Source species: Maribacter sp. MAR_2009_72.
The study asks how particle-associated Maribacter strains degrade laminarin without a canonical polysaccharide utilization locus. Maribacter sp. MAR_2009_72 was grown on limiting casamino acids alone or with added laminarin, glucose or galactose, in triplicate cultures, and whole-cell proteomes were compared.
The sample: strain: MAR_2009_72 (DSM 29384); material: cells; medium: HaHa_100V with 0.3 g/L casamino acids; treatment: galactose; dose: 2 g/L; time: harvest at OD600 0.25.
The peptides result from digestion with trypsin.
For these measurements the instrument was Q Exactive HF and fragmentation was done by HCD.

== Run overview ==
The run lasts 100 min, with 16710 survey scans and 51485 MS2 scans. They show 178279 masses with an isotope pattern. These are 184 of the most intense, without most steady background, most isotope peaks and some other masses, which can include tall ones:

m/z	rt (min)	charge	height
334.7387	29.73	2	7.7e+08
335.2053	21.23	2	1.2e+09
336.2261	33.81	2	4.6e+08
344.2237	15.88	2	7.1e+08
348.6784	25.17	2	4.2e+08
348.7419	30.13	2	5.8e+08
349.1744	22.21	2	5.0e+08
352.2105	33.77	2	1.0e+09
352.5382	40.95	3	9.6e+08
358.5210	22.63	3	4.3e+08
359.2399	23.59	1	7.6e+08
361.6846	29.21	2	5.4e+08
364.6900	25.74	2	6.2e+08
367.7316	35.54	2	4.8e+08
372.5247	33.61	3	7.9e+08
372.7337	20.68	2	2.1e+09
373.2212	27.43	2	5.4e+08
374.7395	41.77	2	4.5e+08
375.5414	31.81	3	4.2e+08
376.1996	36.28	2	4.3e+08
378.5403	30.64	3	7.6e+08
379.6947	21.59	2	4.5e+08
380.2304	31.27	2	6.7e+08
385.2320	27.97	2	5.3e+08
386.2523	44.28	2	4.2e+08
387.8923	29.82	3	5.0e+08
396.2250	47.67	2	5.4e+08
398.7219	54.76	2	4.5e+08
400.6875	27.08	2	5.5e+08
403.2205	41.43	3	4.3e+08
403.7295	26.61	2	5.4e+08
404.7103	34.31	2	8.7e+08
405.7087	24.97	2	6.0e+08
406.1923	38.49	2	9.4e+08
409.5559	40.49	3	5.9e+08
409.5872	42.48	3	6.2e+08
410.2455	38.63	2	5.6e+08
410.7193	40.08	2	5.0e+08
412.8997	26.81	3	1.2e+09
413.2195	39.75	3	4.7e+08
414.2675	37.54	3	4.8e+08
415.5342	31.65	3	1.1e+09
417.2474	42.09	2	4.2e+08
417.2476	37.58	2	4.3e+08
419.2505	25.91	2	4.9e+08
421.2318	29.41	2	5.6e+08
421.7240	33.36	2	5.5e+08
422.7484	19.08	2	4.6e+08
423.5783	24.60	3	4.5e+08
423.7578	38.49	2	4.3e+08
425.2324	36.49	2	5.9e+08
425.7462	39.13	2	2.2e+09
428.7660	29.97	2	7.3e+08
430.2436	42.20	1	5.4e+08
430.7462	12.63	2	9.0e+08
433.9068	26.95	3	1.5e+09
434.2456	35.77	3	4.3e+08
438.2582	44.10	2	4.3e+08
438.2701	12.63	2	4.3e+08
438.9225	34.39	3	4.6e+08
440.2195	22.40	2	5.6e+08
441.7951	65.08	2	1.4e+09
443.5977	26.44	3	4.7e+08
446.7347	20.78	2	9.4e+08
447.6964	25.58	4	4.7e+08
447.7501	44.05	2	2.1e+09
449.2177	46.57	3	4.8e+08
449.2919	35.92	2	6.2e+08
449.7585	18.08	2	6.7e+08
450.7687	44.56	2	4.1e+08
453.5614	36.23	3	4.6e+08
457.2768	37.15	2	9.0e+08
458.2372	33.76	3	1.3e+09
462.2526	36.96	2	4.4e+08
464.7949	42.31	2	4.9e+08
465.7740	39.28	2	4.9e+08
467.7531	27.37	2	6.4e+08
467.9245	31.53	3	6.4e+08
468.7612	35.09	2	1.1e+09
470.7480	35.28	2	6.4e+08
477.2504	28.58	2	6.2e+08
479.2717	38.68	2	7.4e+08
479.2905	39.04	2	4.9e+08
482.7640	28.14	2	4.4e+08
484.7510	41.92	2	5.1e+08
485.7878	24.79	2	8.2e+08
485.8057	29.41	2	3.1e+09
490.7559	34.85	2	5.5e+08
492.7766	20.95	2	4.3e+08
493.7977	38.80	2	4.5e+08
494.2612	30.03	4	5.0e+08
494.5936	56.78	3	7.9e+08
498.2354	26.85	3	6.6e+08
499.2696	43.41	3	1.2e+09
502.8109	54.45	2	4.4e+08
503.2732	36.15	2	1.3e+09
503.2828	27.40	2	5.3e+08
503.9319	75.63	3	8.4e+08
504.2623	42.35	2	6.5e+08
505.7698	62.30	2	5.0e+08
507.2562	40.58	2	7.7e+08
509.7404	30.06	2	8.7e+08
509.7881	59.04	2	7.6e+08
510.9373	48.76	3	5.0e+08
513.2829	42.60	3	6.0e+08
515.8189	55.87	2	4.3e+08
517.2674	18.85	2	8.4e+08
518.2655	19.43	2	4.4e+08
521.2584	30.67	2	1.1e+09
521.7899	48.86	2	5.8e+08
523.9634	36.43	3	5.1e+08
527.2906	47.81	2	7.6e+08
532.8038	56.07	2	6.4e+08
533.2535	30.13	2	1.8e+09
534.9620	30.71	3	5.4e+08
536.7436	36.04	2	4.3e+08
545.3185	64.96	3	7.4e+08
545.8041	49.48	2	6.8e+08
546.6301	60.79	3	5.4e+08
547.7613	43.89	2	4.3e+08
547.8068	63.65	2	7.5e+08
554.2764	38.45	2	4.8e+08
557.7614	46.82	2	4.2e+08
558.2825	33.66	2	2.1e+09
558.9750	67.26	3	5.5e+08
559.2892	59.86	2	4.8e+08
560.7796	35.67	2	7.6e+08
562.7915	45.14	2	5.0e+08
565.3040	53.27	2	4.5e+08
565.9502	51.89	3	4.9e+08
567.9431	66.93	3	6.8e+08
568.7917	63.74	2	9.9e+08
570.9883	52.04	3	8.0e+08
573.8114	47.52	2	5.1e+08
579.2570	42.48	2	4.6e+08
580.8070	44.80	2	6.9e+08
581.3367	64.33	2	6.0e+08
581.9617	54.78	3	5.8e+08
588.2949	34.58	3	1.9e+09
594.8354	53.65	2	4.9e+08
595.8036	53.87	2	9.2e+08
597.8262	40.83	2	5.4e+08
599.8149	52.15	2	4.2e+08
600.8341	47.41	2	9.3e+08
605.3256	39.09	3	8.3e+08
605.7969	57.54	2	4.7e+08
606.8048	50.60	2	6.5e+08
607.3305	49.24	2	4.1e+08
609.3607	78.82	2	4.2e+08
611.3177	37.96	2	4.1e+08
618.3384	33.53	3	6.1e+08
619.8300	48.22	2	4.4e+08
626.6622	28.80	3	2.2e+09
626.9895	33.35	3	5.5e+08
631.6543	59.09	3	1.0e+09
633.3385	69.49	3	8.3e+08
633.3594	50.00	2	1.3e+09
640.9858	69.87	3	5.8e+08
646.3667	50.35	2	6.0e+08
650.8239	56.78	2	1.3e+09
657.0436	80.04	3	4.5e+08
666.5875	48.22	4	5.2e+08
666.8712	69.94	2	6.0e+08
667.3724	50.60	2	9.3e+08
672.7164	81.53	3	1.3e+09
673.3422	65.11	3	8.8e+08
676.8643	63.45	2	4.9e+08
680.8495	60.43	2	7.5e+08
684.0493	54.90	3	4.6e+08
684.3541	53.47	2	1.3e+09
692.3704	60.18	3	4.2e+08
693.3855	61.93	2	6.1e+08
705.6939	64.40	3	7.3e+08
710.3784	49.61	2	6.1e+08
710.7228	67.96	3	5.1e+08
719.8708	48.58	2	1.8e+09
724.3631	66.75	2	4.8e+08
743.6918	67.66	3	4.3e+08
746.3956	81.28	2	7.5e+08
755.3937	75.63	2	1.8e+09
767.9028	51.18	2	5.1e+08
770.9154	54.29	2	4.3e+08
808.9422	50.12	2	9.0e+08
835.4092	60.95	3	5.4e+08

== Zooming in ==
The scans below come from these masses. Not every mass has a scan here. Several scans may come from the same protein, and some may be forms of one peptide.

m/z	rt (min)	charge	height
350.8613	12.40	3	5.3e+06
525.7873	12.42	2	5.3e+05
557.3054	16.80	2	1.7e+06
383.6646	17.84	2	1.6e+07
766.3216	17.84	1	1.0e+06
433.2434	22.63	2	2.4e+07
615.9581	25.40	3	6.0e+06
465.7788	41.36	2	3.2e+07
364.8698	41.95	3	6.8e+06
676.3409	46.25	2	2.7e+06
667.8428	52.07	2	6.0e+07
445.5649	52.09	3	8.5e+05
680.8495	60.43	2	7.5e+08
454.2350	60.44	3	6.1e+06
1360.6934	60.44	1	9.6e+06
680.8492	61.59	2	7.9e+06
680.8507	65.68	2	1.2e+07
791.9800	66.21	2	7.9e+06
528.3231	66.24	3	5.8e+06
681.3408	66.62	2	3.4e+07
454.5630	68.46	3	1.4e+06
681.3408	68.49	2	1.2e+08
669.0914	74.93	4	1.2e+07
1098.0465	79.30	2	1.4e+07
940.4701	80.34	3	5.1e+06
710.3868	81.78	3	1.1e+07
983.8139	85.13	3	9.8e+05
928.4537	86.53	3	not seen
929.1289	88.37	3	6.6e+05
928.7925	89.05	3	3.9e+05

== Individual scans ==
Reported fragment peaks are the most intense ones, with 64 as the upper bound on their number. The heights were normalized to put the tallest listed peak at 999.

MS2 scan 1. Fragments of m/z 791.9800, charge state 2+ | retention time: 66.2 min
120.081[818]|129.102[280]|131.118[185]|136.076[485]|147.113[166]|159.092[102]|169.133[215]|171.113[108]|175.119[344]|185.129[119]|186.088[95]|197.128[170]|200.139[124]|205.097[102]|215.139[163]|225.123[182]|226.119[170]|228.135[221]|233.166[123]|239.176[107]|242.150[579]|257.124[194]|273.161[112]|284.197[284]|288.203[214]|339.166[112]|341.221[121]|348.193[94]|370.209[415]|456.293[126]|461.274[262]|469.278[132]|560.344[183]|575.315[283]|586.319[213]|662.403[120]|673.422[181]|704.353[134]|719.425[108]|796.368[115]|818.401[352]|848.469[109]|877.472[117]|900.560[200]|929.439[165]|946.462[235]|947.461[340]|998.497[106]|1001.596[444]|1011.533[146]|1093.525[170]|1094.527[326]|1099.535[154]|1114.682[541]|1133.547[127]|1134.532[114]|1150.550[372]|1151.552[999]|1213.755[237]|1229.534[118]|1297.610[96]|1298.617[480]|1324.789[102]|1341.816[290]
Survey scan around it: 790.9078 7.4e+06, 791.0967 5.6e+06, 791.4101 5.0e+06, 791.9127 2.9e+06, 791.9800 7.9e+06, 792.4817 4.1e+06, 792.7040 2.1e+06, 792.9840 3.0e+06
Best hit: IQQVLTNLLVNSIK
Match confidence: 99%
Peak assignments: [(147.113, "y1"), (461.274, "y4"), (560.344, "y5"), (673.422, "y6"), (900.560, "y8"), (1001.596, "y9"), (1114.682, "y10"), (1213.755, "y11"), (1341.816, "y12"), (242.150, "b2"), (370.209, "b3"), (469.278, "b4"), (129.102, "y1-H2O"), (1324.789, "y12-NH3"), (662.403, "y12-H2O^2"), (225.123, "b2-NH3"), (341.221, "internal-QVL")]
Probably co-isolated: LGIFGFQNEGTELR, charge 2, m/z 790.91; its peaks: b2 171.113, y1 175.119, b3 284.197, y2 288.203, y5 575.315, y7 818.401, y8 946.462, y9 1093.525, y10 1150.550

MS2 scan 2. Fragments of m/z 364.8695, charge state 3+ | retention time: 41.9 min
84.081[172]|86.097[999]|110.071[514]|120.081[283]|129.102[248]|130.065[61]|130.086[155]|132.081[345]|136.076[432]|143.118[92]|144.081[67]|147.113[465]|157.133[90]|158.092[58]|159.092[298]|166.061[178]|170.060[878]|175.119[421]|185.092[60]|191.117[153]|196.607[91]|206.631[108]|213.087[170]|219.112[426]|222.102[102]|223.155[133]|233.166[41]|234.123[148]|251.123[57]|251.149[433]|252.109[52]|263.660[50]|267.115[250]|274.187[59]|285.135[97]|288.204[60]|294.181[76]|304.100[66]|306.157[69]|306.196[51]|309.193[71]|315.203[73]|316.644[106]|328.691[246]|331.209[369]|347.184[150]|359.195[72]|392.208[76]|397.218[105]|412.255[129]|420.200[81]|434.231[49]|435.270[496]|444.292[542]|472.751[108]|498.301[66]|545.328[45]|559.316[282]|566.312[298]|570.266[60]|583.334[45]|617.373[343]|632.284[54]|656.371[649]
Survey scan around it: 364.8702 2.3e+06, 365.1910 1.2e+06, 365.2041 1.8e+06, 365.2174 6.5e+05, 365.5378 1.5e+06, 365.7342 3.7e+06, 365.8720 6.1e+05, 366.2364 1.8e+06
Best hit: WLHPDIGVR
Match confidence: 85%
Also possible: WLHPDLGVR (prob. 15%)
Leucine and isoleucine cannot be told apart here.
Peak assignments, taking the likeliest candidate: [(175.119, "y1"), (274.187, "y2"), (331.209, "y3"), (444.292, "y4"), (559.316, "y5"), (656.371, "y6"), (328.691, "y6^2"), (397.218, "y7^2"), (158.092, "y1-NH3"), (359.195, "parent-NH3^3"), (86.097, "imm L/I"), (110.071, "imm H"), (159.092, "imm W")]

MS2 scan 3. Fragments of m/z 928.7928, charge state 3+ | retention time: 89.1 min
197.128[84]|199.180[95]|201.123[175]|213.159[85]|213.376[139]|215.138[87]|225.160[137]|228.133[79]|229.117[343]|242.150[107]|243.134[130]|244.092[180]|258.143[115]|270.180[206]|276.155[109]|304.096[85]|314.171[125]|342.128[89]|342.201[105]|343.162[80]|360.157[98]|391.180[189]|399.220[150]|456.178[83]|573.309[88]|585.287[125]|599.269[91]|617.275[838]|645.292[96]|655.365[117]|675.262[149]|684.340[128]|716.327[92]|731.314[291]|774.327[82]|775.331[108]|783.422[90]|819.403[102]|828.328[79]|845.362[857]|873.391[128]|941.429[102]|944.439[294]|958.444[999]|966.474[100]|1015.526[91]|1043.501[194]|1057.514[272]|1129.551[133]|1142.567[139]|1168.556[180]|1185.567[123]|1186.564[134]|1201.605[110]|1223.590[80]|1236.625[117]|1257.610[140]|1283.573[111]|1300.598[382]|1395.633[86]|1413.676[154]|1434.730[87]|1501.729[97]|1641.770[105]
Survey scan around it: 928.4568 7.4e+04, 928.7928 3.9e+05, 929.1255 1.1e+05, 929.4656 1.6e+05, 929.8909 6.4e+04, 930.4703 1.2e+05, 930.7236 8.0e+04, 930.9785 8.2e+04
Best hit: GLVEADMEVVVDLIDQVINNPEN(+0.98)EK picked at isotope +1
Match confidence: 90%
Peak assignments: [(276.155, "y2"), (391.180, "y3"), (617.275, "y5"), (731.314, "y6"), (958.444, "y8"), (1057.514, "y9"), (1185.567, "y10"), (1300.598, "y11"), (1413.676, "y12"), (1641.770, "y14"), (270.180, "b3"), (399.220, "b4"), (585.287, "b6"), (716.327, "b7"), (845.362, "b8"), (944.439, "b9"), (1043.501, "b10"), (1142.567, "b11"), (1257.610, "b12"), (258.143, "y2-H2O"), (599.269, "y5-H2O"), (828.328, "y7-NH3"), (941.429, "y8-NH3"), (1168.556, "y10-NH3"), (1283.573, "y11-NH3"), (201.123, "internal-VE-CO"), (213.159, "internal-LV"), (228.133, "internal-QV"), (229.117, "internal-VE"), (244.092, "internal-DQ"), (314.171, "internal-VVD"), (342.128, "internal-PEN(+0.98)"), (342.201, "internal-LVE"), (343.162, "internal-DQV"), (360.157, "internal-MEV"), (1186.564, "y10 iso1")]

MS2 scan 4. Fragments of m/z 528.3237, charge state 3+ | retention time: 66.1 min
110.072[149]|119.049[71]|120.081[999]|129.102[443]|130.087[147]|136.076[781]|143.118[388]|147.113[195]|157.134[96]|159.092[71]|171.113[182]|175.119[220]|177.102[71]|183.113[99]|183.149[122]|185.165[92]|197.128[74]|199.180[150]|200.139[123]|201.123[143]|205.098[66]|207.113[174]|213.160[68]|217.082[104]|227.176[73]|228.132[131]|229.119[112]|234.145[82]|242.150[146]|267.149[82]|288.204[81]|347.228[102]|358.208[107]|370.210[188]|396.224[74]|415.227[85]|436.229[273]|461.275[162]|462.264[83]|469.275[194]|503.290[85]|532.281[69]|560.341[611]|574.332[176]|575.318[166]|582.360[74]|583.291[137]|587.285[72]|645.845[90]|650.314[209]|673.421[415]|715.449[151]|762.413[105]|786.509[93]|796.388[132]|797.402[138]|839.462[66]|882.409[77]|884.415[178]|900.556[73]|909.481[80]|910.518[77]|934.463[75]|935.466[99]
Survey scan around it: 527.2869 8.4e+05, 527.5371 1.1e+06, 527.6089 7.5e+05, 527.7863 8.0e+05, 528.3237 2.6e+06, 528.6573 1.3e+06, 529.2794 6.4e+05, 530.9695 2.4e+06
Same neutral mass as scan 1, in a different charge state and at about the same time. The peaks in common include that scan's b2, b3, b4, y1, y4, y5, y6 and y8.
Best hit: IQQVLTNLLVNSIK
Match confidence: 99%
Peak assignments: [(147.113, "y1"), (347.228, "y3"), (461.275, "y4"), (560.341, "y5"), (673.421, "y6"), (786.509, "y7"), (900.556, "y8"), (242.150, "b2"), (370.210, "b3"), (469.275, "b4"), (582.360, "b5"), (129.102, "y1-H2O"), (130.087, "y1-NH3")]

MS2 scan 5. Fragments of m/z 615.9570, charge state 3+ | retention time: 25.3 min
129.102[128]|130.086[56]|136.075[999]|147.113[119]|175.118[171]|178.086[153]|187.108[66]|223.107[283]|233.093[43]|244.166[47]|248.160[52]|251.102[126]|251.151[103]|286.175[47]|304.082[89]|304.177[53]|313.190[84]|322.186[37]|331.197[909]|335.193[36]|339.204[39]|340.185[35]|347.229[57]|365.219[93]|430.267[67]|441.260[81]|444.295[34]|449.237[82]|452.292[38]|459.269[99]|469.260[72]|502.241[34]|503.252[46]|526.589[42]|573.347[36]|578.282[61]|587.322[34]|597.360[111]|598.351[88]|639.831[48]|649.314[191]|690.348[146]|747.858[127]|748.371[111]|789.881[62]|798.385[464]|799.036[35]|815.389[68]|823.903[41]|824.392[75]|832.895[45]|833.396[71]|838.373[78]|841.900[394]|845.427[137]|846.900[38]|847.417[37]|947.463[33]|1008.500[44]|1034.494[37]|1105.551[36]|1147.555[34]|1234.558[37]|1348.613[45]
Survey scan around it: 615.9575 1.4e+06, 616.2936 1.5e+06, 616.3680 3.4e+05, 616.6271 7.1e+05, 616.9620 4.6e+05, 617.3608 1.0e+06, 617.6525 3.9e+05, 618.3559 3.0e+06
Best hit: YSTDTNRYPVAENSTK
Match confidence: 99%
Peak assignments: [(147.113, "y1"), (248.160, "y2"), (335.193, "y3"), (449.237, "y4"), (578.282, "y5"), (649.314, "y6"), (845.427, "y8"), (1008.500, "y9"), (639.831, "y11^2"), (690.348, "y12^2"), (747.858, "y13^2"), (798.385, "y14^2"), (841.900, "y15^2"), (251.102, "b2"), (838.373, "b7"), (129.102, "y1-H2O"), (130.086, "y1-NH3"), (789.881, "y14-NH3^2"), (832.895, "y15-H2O^2"), (833.396, "y15-NH3^2"), (233.093, "b2-H2O"), (223.107, "a2"), (136.075, "imm Y")]

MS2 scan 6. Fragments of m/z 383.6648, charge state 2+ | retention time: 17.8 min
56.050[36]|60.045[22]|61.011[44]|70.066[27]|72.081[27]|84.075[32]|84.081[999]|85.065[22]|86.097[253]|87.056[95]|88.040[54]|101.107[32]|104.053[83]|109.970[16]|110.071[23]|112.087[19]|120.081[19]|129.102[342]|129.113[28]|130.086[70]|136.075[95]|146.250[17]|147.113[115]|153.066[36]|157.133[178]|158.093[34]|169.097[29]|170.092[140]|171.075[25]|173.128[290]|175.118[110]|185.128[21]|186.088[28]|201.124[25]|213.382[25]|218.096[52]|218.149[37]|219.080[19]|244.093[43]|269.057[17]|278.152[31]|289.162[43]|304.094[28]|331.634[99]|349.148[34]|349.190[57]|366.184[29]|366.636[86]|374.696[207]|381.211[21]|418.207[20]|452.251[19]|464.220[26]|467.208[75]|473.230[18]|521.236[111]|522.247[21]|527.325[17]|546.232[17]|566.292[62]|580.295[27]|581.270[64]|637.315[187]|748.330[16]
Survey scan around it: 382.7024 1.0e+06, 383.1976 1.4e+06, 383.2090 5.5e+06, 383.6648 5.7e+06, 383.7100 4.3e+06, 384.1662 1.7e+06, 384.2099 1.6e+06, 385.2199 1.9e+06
Best hit: NMGDAMK
Match confidence: 90%
Peak assignments: [(147.113, "y1"), (278.152, "y2"), (349.190, "y3"), (464.220, "y4"), (521.236, "y5"), (129.102, "y1-H2O"), (130.086, "y1-NH3"), (87.056, "a1"), (218.096, "a2"), (84.081, "imm K-NH3"), (88.040, "imm D"), (101.107, "imm K"), (104.053, "imm M")]

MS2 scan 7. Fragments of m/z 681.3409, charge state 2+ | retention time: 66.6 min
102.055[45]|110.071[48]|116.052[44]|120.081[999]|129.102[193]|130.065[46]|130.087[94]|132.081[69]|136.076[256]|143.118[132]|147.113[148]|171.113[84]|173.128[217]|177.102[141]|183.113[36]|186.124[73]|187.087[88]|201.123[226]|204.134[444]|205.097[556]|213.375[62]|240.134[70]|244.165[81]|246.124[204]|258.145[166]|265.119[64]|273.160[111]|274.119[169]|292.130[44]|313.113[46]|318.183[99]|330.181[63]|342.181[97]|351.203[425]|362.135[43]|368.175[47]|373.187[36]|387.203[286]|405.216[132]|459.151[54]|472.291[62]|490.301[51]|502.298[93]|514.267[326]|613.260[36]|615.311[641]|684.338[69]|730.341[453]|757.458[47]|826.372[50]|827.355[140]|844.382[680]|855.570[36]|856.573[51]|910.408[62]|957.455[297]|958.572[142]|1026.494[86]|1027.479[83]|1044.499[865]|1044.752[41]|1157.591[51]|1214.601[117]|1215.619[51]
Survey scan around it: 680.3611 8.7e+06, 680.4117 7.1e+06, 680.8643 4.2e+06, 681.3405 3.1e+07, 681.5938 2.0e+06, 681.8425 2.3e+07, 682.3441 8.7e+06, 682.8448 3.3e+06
Best hit: FGISLNN(+0.98)TYFGK
Match confidence: 98%
Peak assignments: [(147.113, "y1"), (204.134, "y2"), (351.203, "y3"), (514.267, "y4"), (615.311, "y5"), (730.341, "y6"), (844.382, "y7"), (957.455, "y8"), (1044.499, "y9"), (1157.591, "y10"), (1214.601, "y11"), (205.097, "b2"), (318.183, "b3"), (405.216, "b4"), (129.102, "y1-H2O"), (130.087, "y1-NH3"), (186.124, "y2-H2O"), (826.372, "y7-H2O"), (827.355, "y7-NH3"), (1026.494, "y9-H2O"), (1027.479, "y9-NH3"), (187.087, "b2-H2O"), (387.203, "b4-H2O"), (177.102, "a2"), (143.118, "internal-GI-CO"), (171.113, "internal-GI"), (173.128, "internal-IS-CO"), (183.113, "internal-IS-H2O"), (201.123, "internal-IS"), (240.134, "internal-GIS-H2O"), (258.145, "internal-GIS"), (265.119, "internal-TY"), (120.081, "imm F"), (136.076, "imm Y")]

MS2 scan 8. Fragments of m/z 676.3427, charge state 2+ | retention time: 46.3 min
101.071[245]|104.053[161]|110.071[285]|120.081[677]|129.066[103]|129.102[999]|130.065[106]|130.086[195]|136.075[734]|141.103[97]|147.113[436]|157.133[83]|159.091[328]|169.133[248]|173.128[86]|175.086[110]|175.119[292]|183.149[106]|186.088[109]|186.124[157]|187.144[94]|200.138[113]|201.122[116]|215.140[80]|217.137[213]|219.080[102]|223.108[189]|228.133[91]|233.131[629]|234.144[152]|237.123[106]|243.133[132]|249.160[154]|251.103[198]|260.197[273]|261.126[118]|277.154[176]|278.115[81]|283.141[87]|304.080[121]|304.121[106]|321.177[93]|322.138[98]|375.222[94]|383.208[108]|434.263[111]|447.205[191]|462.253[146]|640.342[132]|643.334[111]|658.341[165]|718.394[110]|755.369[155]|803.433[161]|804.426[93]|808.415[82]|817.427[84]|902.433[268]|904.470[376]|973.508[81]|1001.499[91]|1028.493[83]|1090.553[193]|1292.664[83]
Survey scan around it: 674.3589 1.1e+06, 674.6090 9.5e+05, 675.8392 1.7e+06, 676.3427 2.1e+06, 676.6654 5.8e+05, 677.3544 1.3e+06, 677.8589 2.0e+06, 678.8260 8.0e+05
Best hit: M(+15.99)LWTNQVSDLK picked at isotope +1
Match confidence: 99%
Peak assignments: [(147.113, "y1"), (260.197, "y2"), (375.222, "y3"), (462.253, "y4"), (803.433, "y7"), (904.470, "y8"), (1090.553, "y9"), (261.126, "b2"), (447.205, "b3"), (129.102, "y1-H2O"), (130.086, "y1-NH3"), (383.208, "b3-CH4SO"), (233.131, "a2"), (101.071, "imm Q"), (104.053, "imm M"), (159.091, "imm W")]

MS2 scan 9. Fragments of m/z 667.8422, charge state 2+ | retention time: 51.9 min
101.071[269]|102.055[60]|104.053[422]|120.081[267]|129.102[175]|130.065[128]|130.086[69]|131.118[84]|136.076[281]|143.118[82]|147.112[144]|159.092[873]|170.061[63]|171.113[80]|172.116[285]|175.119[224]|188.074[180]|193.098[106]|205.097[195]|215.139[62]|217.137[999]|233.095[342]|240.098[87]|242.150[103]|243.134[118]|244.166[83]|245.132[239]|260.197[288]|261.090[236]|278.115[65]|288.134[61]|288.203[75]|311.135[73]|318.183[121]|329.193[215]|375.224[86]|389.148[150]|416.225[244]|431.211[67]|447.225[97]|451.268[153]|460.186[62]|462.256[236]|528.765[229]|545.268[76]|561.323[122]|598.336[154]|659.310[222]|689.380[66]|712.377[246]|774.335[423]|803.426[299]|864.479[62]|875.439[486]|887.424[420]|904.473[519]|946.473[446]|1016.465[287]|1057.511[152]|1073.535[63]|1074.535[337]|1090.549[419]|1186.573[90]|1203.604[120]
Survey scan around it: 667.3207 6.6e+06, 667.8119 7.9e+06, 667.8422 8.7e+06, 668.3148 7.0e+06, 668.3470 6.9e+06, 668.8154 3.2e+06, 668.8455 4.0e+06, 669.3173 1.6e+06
Best hit: MLWTNQVSDLK
Match confidence: 99%
Peak assignments: [(147.112, "y1"), (260.197, "y2"), (375.224, "y3"), (462.256, "y4"), (561.323, "y5"), (689.380, "y6"), (803.426, "y7"), (904.473, "y8"), (1090.549, "y9"), (245.132, "b2"), (431.211, "b3"), (129.102, "y1-H2O"), (130.086, "y1-NH3"), (1073.535, "y9-NH3"), (217.137, "a2"), (101.071, "imm Q"), (104.053, "imm M"), (159.092, "imm W")]
Probably co-isolated: FGLELDNESPGR, charge 2, m/z 667.32; its peaks: y1 175.119, b2 205.097, b3 318.183, y3 329.193, y4 416.225, b4 447.225, y5 545.268, y6 659.310, y7 774.335, y8 887.424, y9 1016.465, y11 1186.573

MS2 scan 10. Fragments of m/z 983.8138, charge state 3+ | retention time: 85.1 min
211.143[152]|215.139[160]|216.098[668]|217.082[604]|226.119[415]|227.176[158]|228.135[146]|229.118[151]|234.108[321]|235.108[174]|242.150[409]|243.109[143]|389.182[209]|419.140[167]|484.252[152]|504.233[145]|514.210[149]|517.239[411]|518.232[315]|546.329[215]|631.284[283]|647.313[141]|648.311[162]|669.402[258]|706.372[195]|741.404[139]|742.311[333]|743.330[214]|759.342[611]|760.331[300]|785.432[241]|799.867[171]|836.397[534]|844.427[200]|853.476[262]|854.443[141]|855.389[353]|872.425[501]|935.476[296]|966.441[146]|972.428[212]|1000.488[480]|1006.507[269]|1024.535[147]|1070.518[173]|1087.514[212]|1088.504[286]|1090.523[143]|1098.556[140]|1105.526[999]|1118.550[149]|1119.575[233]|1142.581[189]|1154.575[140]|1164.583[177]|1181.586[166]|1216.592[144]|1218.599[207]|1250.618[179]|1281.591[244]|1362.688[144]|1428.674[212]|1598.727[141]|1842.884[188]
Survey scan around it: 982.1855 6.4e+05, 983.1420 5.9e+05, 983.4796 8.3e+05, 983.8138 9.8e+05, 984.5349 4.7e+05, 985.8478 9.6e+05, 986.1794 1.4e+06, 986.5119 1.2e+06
Best hit: SEDSIEDTIKYFTSLLPQYQNQLQS picked at isotope +2
Match confidence: 90%
Peak assignments: [(234.108, "y2"), (1105.526, "y9"), (1218.599, "y10"), (217.082, "b2"), (419.140, "b4"), (1281.591, "b11"), (1428.674, "b12"), (1842.884, "b16"), (216.098, "y2-H2O"), (1087.514, "y9-H2O"), (1088.504, "y9-NH3"), (514.210, "b5-H2O"), (972.428, "b9-H2O"), (1598.727, "b14-H2O"), (799.867, "b14-H2O^2"), (389.182, "internal-PQY"), (484.252, "internal-QNQL"), (517.239, "internal-PQYQ"), (631.284, "internal-PQYQN"), (759.342, "internal-PQYQNQ")]

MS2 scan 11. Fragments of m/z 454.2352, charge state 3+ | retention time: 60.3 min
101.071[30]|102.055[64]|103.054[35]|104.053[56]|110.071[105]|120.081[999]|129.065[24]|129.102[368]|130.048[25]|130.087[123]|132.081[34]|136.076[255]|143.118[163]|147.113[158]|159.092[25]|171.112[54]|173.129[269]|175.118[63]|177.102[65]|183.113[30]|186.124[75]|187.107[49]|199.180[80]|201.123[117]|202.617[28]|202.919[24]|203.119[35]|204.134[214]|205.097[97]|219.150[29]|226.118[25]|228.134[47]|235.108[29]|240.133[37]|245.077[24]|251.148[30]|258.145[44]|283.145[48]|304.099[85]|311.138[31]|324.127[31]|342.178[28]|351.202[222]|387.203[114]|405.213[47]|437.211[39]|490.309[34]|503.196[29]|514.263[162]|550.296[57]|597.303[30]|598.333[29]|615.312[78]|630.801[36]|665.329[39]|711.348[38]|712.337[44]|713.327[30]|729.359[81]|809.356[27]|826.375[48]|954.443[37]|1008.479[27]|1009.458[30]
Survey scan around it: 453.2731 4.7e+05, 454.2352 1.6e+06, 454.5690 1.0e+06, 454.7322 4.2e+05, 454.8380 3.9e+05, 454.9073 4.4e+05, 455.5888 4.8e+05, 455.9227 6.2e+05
Against scan 7, this peptide measures about 0.98 Da lighter. Shared peaks include scan 7's b2, b4, y1, y2, y3, y4 and y5. Shifted by that mass: that scan's y6 to 729.359.
Best hit: FGISLNNTYFGK
Match confidence: 99%
Peak assignments: [(147.113, "y1"), (204.134, "y2"), (351.202, "y3"), (514.263, "y4"), (615.312, "y5"), (729.359, "y6"), (205.097, "b2"), (405.213, "b4"), (129.102, "y1-H2O"), (130.087, "y1-NH3"), (186.124, "y2-H2O"), (187.107, "y2-NH3"), (597.303, "y5-H2O"), (711.348, "y6-H2O"), (712.337, "y6-NH3"), (826.375, "y7-NH3"), (387.203, "b4-H2O"), (177.102, "a2"), (143.118, "internal-GI-CO"), (171.112, "internal-GI"), (173.129, "internal-IS-CO"), (183.113, "internal-IS-H2O"), (201.123, "internal-IS"), (228.134, "internal-LN"), (240.133, "internal-GIS-H2O"), (258.145, "internal-GIS"), (283.145, "internal-YF-CO"), (311.138, "internal-YF"), (342.178, "internal-LNN"), (120.081, "imm F"), (136.076, "imm Y")]

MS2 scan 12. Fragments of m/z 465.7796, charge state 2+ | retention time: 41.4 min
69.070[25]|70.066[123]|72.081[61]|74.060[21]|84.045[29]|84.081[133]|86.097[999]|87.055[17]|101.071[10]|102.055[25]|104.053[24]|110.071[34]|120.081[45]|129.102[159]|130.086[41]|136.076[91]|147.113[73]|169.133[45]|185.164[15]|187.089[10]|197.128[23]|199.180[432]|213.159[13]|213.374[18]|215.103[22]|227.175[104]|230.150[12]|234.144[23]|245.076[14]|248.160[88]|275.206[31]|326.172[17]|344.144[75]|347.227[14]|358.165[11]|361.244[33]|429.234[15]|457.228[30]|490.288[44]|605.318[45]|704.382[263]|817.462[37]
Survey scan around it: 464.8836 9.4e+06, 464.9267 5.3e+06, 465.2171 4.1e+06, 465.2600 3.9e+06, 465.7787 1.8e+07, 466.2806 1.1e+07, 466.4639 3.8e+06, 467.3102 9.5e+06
Best hit: IIVDEITK
Match confidence: 99%
Peak assignments: [(147.113, "y1"), (248.160, "y2"), (361.244, "y3"), (490.288, "y4"), (605.318, "y5"), (704.382, "y6"), (817.462, "y7"), (227.175, "b2"), (129.102, "y1-H2O"), (130.086, "y1-NH3"), (230.150, "y2-H2O"), (199.180, "a2"), (185.164, "internal-IV-CO"), (213.159, "internal-IV"), (215.103, "internal-VD"), (245.076, "internal-DE"), (344.144, "internal-VDE"), (457.228, "internal-IVDE"), (72.081, "imm V"), (74.060, "imm T"), (84.045, "imm E-H2O"), (84.081, "imm K-NH3"), (86.097, "imm L/I"), (102.055, "imm E")]

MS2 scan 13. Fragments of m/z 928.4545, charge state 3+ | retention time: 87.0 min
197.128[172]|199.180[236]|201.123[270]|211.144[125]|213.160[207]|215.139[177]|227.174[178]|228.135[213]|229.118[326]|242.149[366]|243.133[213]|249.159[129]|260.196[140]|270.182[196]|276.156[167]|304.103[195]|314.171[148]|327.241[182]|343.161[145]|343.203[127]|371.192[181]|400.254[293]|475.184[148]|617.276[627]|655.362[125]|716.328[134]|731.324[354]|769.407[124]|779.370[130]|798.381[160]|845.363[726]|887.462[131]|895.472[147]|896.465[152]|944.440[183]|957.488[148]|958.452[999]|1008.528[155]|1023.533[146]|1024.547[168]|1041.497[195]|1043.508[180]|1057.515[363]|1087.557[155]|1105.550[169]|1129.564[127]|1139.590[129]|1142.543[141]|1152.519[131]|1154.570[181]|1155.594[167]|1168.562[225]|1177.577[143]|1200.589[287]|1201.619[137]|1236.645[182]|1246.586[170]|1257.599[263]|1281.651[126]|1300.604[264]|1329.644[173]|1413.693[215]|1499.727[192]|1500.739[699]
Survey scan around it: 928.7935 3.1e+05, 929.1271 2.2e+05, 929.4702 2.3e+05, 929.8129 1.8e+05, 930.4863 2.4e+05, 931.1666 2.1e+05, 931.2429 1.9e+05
Best hit: GLVEADMEVVVDLIDQVINNPEN(+0.98)EK
Match confidence: 95%
Peak assignments: [(276.156, "y2"), (617.276, "y5"), (731.324, "y6"), (958.452, "y8"), (1057.515, "y9"), (1300.604, "y11"), (1413.693, "y12"), (270.182, "b3"), (716.328, "b7"), (845.363, "b8"), (944.440, "b9"), (1043.508, "b10"), (1257.599, "b12"), (1168.562, "y10-NH3"), (314.171, "internal-VVD"), (343.161, "internal-DQV"), (475.184, "internal-DMEV")]

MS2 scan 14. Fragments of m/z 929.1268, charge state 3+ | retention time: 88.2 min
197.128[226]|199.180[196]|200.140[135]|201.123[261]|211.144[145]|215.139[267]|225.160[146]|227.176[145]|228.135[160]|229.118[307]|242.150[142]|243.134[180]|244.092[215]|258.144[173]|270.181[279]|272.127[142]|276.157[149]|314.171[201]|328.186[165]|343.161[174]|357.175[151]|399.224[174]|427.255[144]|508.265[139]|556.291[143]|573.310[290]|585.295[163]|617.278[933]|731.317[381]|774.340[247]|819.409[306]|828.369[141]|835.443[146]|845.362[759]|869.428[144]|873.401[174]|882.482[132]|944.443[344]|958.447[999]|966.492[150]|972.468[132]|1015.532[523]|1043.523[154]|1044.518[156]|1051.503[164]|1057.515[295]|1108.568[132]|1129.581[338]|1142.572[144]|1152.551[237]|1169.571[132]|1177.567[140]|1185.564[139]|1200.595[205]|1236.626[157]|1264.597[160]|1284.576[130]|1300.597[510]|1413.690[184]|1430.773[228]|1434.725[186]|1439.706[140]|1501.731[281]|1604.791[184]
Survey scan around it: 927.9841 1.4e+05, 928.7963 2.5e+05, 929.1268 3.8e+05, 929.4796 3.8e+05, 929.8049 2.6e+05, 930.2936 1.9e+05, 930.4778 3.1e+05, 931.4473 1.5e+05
Best hit: GLVEADMEVVVDLIDQVINNPEN(+0.98)EK picked at isotope +2
Match confidence: 40%
Also possible: anything else (prob. 60%)
Peak assignments: [(276.157, "y2"), (617.278, "y5"), (731.317, "y6"), (958.447, "y8"), (1057.515, "y9"), (1185.564, "y10"), (1300.597, "y11"), (1413.690, "y12"), (270.181, "b3"), (399.224, "b4"), (585.295, "b6"), (845.362, "b8"), (944.443, "b9"), (1043.523, "b10"), (1142.572, "b11"), (258.144, "y2-H2O"), (314.171, "internal-VVD"), (328.186, "internal-EVV"), (343.161, "internal-DQV"), (357.175, "internal-IDQ"), (427.255, "internal-EVVV"), (1044.518, "b10 iso1")]

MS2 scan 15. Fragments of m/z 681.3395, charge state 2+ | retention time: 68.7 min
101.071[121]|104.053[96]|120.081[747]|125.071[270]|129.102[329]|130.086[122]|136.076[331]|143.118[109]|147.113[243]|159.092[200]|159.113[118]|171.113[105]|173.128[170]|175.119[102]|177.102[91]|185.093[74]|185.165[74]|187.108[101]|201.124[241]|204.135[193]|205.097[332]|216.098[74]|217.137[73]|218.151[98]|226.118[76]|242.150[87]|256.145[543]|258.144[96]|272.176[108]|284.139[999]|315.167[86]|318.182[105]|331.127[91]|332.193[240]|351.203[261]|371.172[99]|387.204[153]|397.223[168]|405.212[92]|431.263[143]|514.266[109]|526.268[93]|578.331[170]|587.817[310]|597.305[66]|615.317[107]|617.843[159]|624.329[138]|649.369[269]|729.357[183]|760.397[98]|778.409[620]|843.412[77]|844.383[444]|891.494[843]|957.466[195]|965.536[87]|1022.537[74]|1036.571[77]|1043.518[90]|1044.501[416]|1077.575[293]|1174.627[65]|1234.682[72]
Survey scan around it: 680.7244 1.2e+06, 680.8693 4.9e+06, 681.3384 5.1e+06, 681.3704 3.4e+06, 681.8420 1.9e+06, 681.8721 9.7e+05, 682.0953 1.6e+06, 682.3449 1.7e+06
Same precursor as scan 7, but 2 min later. A modification may sit on another residue here, which would move the fragments between the two sites. The peaks in common include scan 7's y1, y2, y3, y4, y5, y7, y8 and y9.
Best hit: FGISLN(+0.98)NTYFGK
Match confidence: 95%
Peak assignments: [(147.113, "y1"), (204.135, "y2"), (351.203, "y3"), (514.266, "y4"), (615.317, "y5"), (729.357, "y6"), (844.383, "y7"), (957.466, "y8"), (1044.501, "y9"), (205.097, "b2"), (318.182, "b3"), (405.212, "b4"), (129.102, "y1-H2O"), (130.086, "y1-NH3"), (187.108, "y2-NH3"), (597.305, "y5-H2O"), (387.204, "b4-H2O"), (177.102, "a2"), (258.144, "internal-GIS"), (331.127, "internal-N(+0.98)NT"), (120.081, "imm F"), (136.076, "imm Y")]

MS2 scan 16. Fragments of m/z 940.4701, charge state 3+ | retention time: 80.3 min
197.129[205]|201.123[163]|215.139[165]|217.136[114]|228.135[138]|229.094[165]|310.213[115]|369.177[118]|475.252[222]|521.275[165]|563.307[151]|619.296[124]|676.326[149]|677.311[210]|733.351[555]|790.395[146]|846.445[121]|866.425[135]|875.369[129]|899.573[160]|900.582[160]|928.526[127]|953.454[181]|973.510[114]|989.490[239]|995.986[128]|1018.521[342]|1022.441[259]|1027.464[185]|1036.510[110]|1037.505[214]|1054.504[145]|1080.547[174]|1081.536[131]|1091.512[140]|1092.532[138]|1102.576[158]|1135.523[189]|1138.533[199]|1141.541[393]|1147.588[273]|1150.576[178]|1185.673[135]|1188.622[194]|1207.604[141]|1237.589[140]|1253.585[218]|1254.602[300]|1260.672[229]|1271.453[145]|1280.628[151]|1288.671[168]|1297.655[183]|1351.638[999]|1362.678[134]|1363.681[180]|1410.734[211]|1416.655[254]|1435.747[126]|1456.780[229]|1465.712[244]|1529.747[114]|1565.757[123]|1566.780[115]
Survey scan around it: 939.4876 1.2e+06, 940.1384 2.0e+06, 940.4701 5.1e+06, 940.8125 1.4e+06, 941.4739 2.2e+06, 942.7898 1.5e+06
Best hit: TPGFTERDAYVLDVISTYLSDGPSSK picked at isotope +1
Match confidence: 90%
Peak assignments: [(475.252, "y5"), (677.311, "y7"), (790.395, "y8"), (953.454, "y9"), (1054.504, "y10"), (1141.541, "y11"), (1138.533, "b10"), (1237.589, "b11"), (619.296, "b11^2"), (1465.712, "b13"), (733.351, "b13^2"), (1036.510, "y10-H2O"), (228.135, "a3"), (1037.505, "y10-H2O iso1")]

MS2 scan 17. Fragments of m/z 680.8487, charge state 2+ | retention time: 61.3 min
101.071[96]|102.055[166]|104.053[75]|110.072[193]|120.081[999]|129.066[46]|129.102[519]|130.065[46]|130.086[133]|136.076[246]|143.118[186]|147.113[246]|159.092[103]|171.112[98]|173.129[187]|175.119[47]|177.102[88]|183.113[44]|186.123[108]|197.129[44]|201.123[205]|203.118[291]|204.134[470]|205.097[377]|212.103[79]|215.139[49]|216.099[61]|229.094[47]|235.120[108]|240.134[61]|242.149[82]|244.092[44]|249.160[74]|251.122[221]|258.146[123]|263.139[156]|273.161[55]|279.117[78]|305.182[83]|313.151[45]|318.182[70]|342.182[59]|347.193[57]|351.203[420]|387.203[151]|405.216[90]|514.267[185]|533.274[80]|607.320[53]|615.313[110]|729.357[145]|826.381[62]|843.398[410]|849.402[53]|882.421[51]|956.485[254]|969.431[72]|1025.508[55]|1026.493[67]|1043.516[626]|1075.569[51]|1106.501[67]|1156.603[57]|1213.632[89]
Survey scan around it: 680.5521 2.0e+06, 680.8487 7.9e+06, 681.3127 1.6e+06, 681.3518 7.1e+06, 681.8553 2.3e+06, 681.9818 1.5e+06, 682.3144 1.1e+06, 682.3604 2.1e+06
Same neutral mass as scan 11, at another charge. Recurring here: that scan's b2, b4, y1, y2, y3, y4, y5 and y6.
Best hit: FGISLNNTYFGK
Match confidence: 99%
Peak assignments: [(147.113, "y1"), (204.134, "y2"), (351.203, "y3"), (514.267, "y4"), (615.313, "y5"), (729.357, "y6"), (843.398, "y7"), (956.485, "y8"), (1043.516, "y9"), (1156.603, "y10"), (1213.632, "y11"), (607.320, "y11^2"), (205.097, "b2"), (318.182, "b3"), (405.216, "b4"), (129.102, "y1-H2O"), (130.086, "y1-NH3"), (186.123, "y2-H2O"), (826.381, "y7-NH3"), (1025.508, "y9-H2O"), (1026.493, "y9-NH3"), (387.203, "b4-H2O"), (177.102, "a2"), (143.118, "internal-GI-CO"), (171.112, "internal-GI"), (173.129, "internal-IS-CO"), (183.113, "internal-IS-H2O"), (201.123, "internal-IS"), (216.099, "internal-NT"), (229.094, "internal-NN"), (240.134, "internal-GIS-H2O"), (258.146, "internal-GIS"), (120.081, "imm F"), (136.076, "imm Y")]

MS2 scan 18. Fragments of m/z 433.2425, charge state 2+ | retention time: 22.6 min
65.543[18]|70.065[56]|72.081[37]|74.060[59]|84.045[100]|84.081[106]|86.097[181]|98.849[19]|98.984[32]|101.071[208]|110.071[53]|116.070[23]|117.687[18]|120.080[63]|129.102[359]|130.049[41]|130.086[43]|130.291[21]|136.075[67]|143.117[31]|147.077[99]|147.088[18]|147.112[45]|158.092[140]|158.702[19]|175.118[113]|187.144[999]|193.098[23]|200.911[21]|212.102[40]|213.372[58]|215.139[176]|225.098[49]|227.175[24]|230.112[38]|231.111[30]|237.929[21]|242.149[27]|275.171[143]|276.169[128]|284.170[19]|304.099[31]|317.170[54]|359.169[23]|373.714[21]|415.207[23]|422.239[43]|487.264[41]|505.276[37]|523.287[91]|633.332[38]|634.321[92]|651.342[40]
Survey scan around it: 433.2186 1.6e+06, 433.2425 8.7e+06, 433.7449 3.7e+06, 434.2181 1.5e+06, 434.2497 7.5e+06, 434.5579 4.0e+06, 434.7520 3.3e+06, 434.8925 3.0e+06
Best hit: TLQTFKQ
Match confidence: 98%
Peak assignments: [(147.077, "y1"), (275.171, "y2"), (422.239, "y3"), (523.287, "y4"), (651.342, "y5"), (215.139, "b2"), (130.049, "y1-NH3"), (505.276, "y4-H2O"), (633.332, "y5-H2O"), (634.321, "y5-NH3"), (317.170, "y5-H2O^2"), (373.714, "y6-H2O^2"), (74.060, "a1"), (187.144, "a2"), (212.102, "internal-QT-H2O"), (230.112, "internal-QT"), (242.149, "internal-LQ"), (276.169, "internal-FK"), (84.045, "imm Q-NH3"), (84.081, "imm K-NH3"), (86.097, "imm L/I"), (101.071, "imm Q"), (120.080, "imm F")]

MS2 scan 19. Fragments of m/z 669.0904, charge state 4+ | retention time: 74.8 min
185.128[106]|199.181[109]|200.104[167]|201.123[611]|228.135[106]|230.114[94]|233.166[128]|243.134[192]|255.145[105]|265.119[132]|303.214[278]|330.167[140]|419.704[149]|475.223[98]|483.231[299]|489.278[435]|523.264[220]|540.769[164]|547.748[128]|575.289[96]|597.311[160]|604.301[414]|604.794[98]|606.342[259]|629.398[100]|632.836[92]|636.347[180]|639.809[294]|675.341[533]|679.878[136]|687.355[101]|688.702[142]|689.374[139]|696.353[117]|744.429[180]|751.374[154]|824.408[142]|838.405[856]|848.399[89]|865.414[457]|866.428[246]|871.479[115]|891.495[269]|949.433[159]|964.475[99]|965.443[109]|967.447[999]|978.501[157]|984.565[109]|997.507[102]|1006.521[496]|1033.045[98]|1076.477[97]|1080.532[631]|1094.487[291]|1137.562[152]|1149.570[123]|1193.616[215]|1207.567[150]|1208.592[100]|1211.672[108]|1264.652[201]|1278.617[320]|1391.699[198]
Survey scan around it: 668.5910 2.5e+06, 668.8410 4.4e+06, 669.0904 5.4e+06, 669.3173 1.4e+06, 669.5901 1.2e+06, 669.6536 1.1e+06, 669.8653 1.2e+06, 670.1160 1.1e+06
Best hit: no reliable match
Several fragments fit a peptide of similar m/z: AGAMDFDDLLLR, charge 2, m/z 668.83; its peaks: b3 200.104, y5 629.398, y6 744.429, y7 891.495, y8 1006.521, y9 1137.562, y10 1208.592

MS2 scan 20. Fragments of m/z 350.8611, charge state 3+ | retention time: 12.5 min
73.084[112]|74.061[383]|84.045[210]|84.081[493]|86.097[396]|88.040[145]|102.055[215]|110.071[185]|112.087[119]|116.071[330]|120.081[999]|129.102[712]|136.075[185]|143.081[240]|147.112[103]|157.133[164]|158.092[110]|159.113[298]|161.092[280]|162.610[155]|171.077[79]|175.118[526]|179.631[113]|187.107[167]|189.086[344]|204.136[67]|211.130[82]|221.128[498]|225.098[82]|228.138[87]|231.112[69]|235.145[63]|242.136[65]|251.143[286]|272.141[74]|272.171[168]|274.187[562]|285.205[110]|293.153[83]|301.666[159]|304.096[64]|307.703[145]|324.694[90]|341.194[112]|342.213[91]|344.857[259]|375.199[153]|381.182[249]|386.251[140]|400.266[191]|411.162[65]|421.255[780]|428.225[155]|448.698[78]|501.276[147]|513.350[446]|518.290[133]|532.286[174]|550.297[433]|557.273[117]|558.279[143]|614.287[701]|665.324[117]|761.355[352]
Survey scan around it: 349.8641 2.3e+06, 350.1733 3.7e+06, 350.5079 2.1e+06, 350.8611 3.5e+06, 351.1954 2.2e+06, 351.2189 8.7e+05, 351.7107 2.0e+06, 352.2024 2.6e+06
Best hit: RKTDEFVR
Match confidence: 99%
Peak assignments: [(175.118, "y1"), (274.187, "y2"), (421.255, "y3"), (211.130, "y3^2"), (550.297, "y4"), (665.324, "y5"), (285.205, "b2"), (386.251, "b3"), (501.276, "b4"), (251.143, "b4^2"), (158.092, "y1-NH3"), (532.286, "y4-H2O"), (242.136, "b4-H2O^2"), (344.857, "parent-H2O^3"), (74.061, "imm T"), (84.045, "imm E-H2O"), (84.081, "imm K-NH3"), (88.040, "imm D"), (102.055, "imm E"), (112.087, "imm R-NH3"), (120.081, "imm F")]
Probably co-isolated: VSTFGESHGK, charge 3, m/z 350.17; its peaks: y1 147.112, b2 187.107, y2 204.136, y3 341.194, y4 428.225, y6 614.287, y7 761.355

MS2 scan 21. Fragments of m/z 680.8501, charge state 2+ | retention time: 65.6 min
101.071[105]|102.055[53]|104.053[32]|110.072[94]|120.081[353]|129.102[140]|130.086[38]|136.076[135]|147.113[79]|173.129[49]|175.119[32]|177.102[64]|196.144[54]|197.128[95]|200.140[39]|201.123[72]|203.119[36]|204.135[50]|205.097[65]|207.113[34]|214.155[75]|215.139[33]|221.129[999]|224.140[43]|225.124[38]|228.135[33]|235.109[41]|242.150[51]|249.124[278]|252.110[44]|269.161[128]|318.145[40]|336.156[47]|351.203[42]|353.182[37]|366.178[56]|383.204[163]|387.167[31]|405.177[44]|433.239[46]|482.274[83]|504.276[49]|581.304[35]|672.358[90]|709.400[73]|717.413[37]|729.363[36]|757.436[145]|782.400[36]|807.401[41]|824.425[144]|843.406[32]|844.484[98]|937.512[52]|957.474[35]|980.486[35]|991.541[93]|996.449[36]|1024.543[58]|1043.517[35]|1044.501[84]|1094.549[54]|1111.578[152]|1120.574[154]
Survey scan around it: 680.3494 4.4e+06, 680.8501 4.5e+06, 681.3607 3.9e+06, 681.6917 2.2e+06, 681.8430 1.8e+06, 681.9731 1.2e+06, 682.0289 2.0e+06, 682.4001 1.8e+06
The same neutral mass as scan 11, in a different charge state, but 5 min later. The peaks in common include that scan's b2, y1, y2, y3 and y6.
Best hit: FGISLNNTYFGK
Match confidence: 95%
Peak assignments: [(147.113, "y1"), (204.135, "y2"), (351.203, "y3"), (729.363, "y6"), (843.406, "y7"), (1043.517, "y9"), (205.097, "b2"), (129.102, "y1-H2O"), (130.086, "y1-NH3"), (177.102, "a2"), (120.081, "imm F"), (136.076, "imm Y")]
Probably co-isolated: TFSSIDNLVNHL, charge 2, m/z 680.35; its peaks: b2 249.124, y2 269.161, b3 336.156, y3 383.204, y4 482.274, y6 709.400, y7 824.425, y8 937.512, y9 1024.543, y10 1111.578

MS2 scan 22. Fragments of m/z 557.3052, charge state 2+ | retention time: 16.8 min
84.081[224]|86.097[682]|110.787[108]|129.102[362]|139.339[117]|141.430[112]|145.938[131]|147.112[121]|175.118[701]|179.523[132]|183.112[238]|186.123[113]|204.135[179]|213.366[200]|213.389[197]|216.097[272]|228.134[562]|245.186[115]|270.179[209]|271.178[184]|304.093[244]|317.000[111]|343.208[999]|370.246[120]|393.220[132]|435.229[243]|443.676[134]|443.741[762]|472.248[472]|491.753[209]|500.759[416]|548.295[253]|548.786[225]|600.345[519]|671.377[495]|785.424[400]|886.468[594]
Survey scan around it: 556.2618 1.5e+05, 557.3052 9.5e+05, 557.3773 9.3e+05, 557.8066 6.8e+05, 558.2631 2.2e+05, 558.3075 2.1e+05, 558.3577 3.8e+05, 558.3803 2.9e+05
Best hit: LNTNAKEPAR
Match confidence: 99%
Peak assignments: [(175.118, "y1"), (343.208, "y3"), (472.248, "y4"), (600.345, "y5"), (671.377, "y6"), (785.424, "y7"), (393.220, "y7^2"), (886.468, "y8"), (443.741, "y8^2"), (500.759, "y9^2"), (228.134, "b2"), (435.229, "y8-NH3^2"), (491.753, "y9-H2O^2"), (548.295, "parent-H2O^2"), (548.786, "parent-NH3^2"), (216.097, "internal-NT"), (84.081, "imm K-NH3"), (86.097, "imm L/I")]

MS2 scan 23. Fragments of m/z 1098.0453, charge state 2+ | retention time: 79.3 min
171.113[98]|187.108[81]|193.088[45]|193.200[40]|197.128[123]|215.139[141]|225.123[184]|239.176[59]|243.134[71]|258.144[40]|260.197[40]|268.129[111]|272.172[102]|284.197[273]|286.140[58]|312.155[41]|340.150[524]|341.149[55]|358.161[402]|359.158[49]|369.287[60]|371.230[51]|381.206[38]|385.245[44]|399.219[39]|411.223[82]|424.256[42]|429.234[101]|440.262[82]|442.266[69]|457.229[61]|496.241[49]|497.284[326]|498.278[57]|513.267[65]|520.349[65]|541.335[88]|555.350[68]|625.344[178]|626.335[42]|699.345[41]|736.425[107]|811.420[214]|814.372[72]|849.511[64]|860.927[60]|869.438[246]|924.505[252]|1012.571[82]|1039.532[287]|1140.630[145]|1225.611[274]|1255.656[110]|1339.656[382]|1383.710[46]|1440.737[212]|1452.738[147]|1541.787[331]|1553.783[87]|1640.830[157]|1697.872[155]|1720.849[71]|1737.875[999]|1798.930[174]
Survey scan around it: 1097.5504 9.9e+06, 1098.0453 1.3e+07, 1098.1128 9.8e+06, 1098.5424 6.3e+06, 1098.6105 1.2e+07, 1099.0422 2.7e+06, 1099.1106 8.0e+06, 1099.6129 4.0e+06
Best hit: EIDVPSTLNWDLWQGPAPR picked at isotope +1
Match confidence: 99%
Peak assignments: [(272.172, "y2"), (440.262, "y4"), (497.284, "y5"), (625.344, "y6"), (811.420, "y7"), (924.505, "y8"), (1039.532, "y9"), (1225.611, "y10"), (1339.656, "y11"), (1452.738, "y12"), (1553.783, "y13"), (1640.830, "y14"), (1737.875, "y15"), (869.438, "y15^2"), (243.134, "b2"), (358.161, "b3"), (457.229, "b4"), (1720.849, "y15-NH3"), (860.927, "y15-NH3^2"), (225.123, "b2-H2O"), (340.150, "b3-H2O"), (215.139, "a2"), (429.234, "a4"), (197.128, "internal-VP"), (268.129, "internal-PST-H2O"), (286.140, "internal-PST"), (312.155, "internal-DVP"), (513.267, "internal-PSTLN"), (699.345, "internal-PSTLNW")]

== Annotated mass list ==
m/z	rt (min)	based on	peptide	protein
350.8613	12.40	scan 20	RKTDEFVR	START-like domain-containing protein (A0A1H4RHV8)
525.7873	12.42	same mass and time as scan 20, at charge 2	RKTDEFVR	START-like domain-containing protein (A0A1H4RHV8)
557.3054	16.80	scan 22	LNTNAKEPAR	-
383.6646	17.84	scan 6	NMGDAMK	-
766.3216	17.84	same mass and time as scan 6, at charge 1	NMGDAMK	-
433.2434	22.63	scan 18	TLQTFKQ	-
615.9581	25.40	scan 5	YSTDTNRYPVAENSTK	-
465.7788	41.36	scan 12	IIVDEITK	START-like domain-containing protein (A0A1H4RHV8)
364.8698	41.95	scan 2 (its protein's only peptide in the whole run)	WLHPDIGVR	UDP-2,3-diacylglucosamine hydrolase (A0ABY0UY56) (rests on one peptide)
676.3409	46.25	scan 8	M(+15.99)LWTNQVSDLK picked at isotope +1	START-like domain-containing protein (A0A1H4RHV8)
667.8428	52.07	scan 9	MLWTNQVSDLK	START-like domain-containing protein (A0A1H4RHV8)
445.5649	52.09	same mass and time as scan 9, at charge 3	MLWTNQVSDLK	START-like domain-containing protein (A0A1H4RHV8)
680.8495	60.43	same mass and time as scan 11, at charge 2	FGISLNNTYFGK	-
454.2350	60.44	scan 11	FGISLNNTYFGK	-
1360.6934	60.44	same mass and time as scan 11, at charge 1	FGISLNNTYFGK	-
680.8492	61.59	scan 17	FGISLNNTYFGK	-
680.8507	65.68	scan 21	FGISLNNTYFGK	-
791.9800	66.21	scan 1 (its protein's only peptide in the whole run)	IQQVLTNLLVNSIK	histidine kinase (A0A1H4K7E8) (rests on one peptide)
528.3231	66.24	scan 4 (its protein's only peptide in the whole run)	IQQVLTNLLVNSIK	histidine kinase (A0A1H4K7E8) (rests on one peptide)
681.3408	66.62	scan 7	FGISLNN(+0.98)TYFGK	-
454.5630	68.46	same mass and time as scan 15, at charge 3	FGISLN(+0.98)NTYFGK	-
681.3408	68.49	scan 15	FGISLN(+0.98)NTYFGK	-
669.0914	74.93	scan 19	no label	-
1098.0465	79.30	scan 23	EIDVPSTLNWDLWQGPAPR picked at isotope +1	-
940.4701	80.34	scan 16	TPGFTERDAYVLDVISTYLSDGPSSK picked at isotope +1	-
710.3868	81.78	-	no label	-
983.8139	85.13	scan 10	SEDSIEDTIKYFTSLLPQYQNQLQS picked at isotope +2	-
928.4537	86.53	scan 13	GLVEADMEVVVDLIDQVINNPEN(+0.98)EK	-
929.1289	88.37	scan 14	GLVEADMEVVVDLIDQVINNPEN(+0.98)EK picked at isotope +2 (only a guess)	-
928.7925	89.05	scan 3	GLVEADMEVVVDLIDQVINNPEN(+0.98)EK picked at isotope +1	-

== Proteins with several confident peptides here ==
- Scans 8, 9, 12 and 20: 3 peptides of START-like domain-containing protein (SAMN05192540_2871, A0A1H4RHV8, Maribacter dokdonensis). These scans cover residues 61-68, 84-91 and 111-121 of its 127 residues.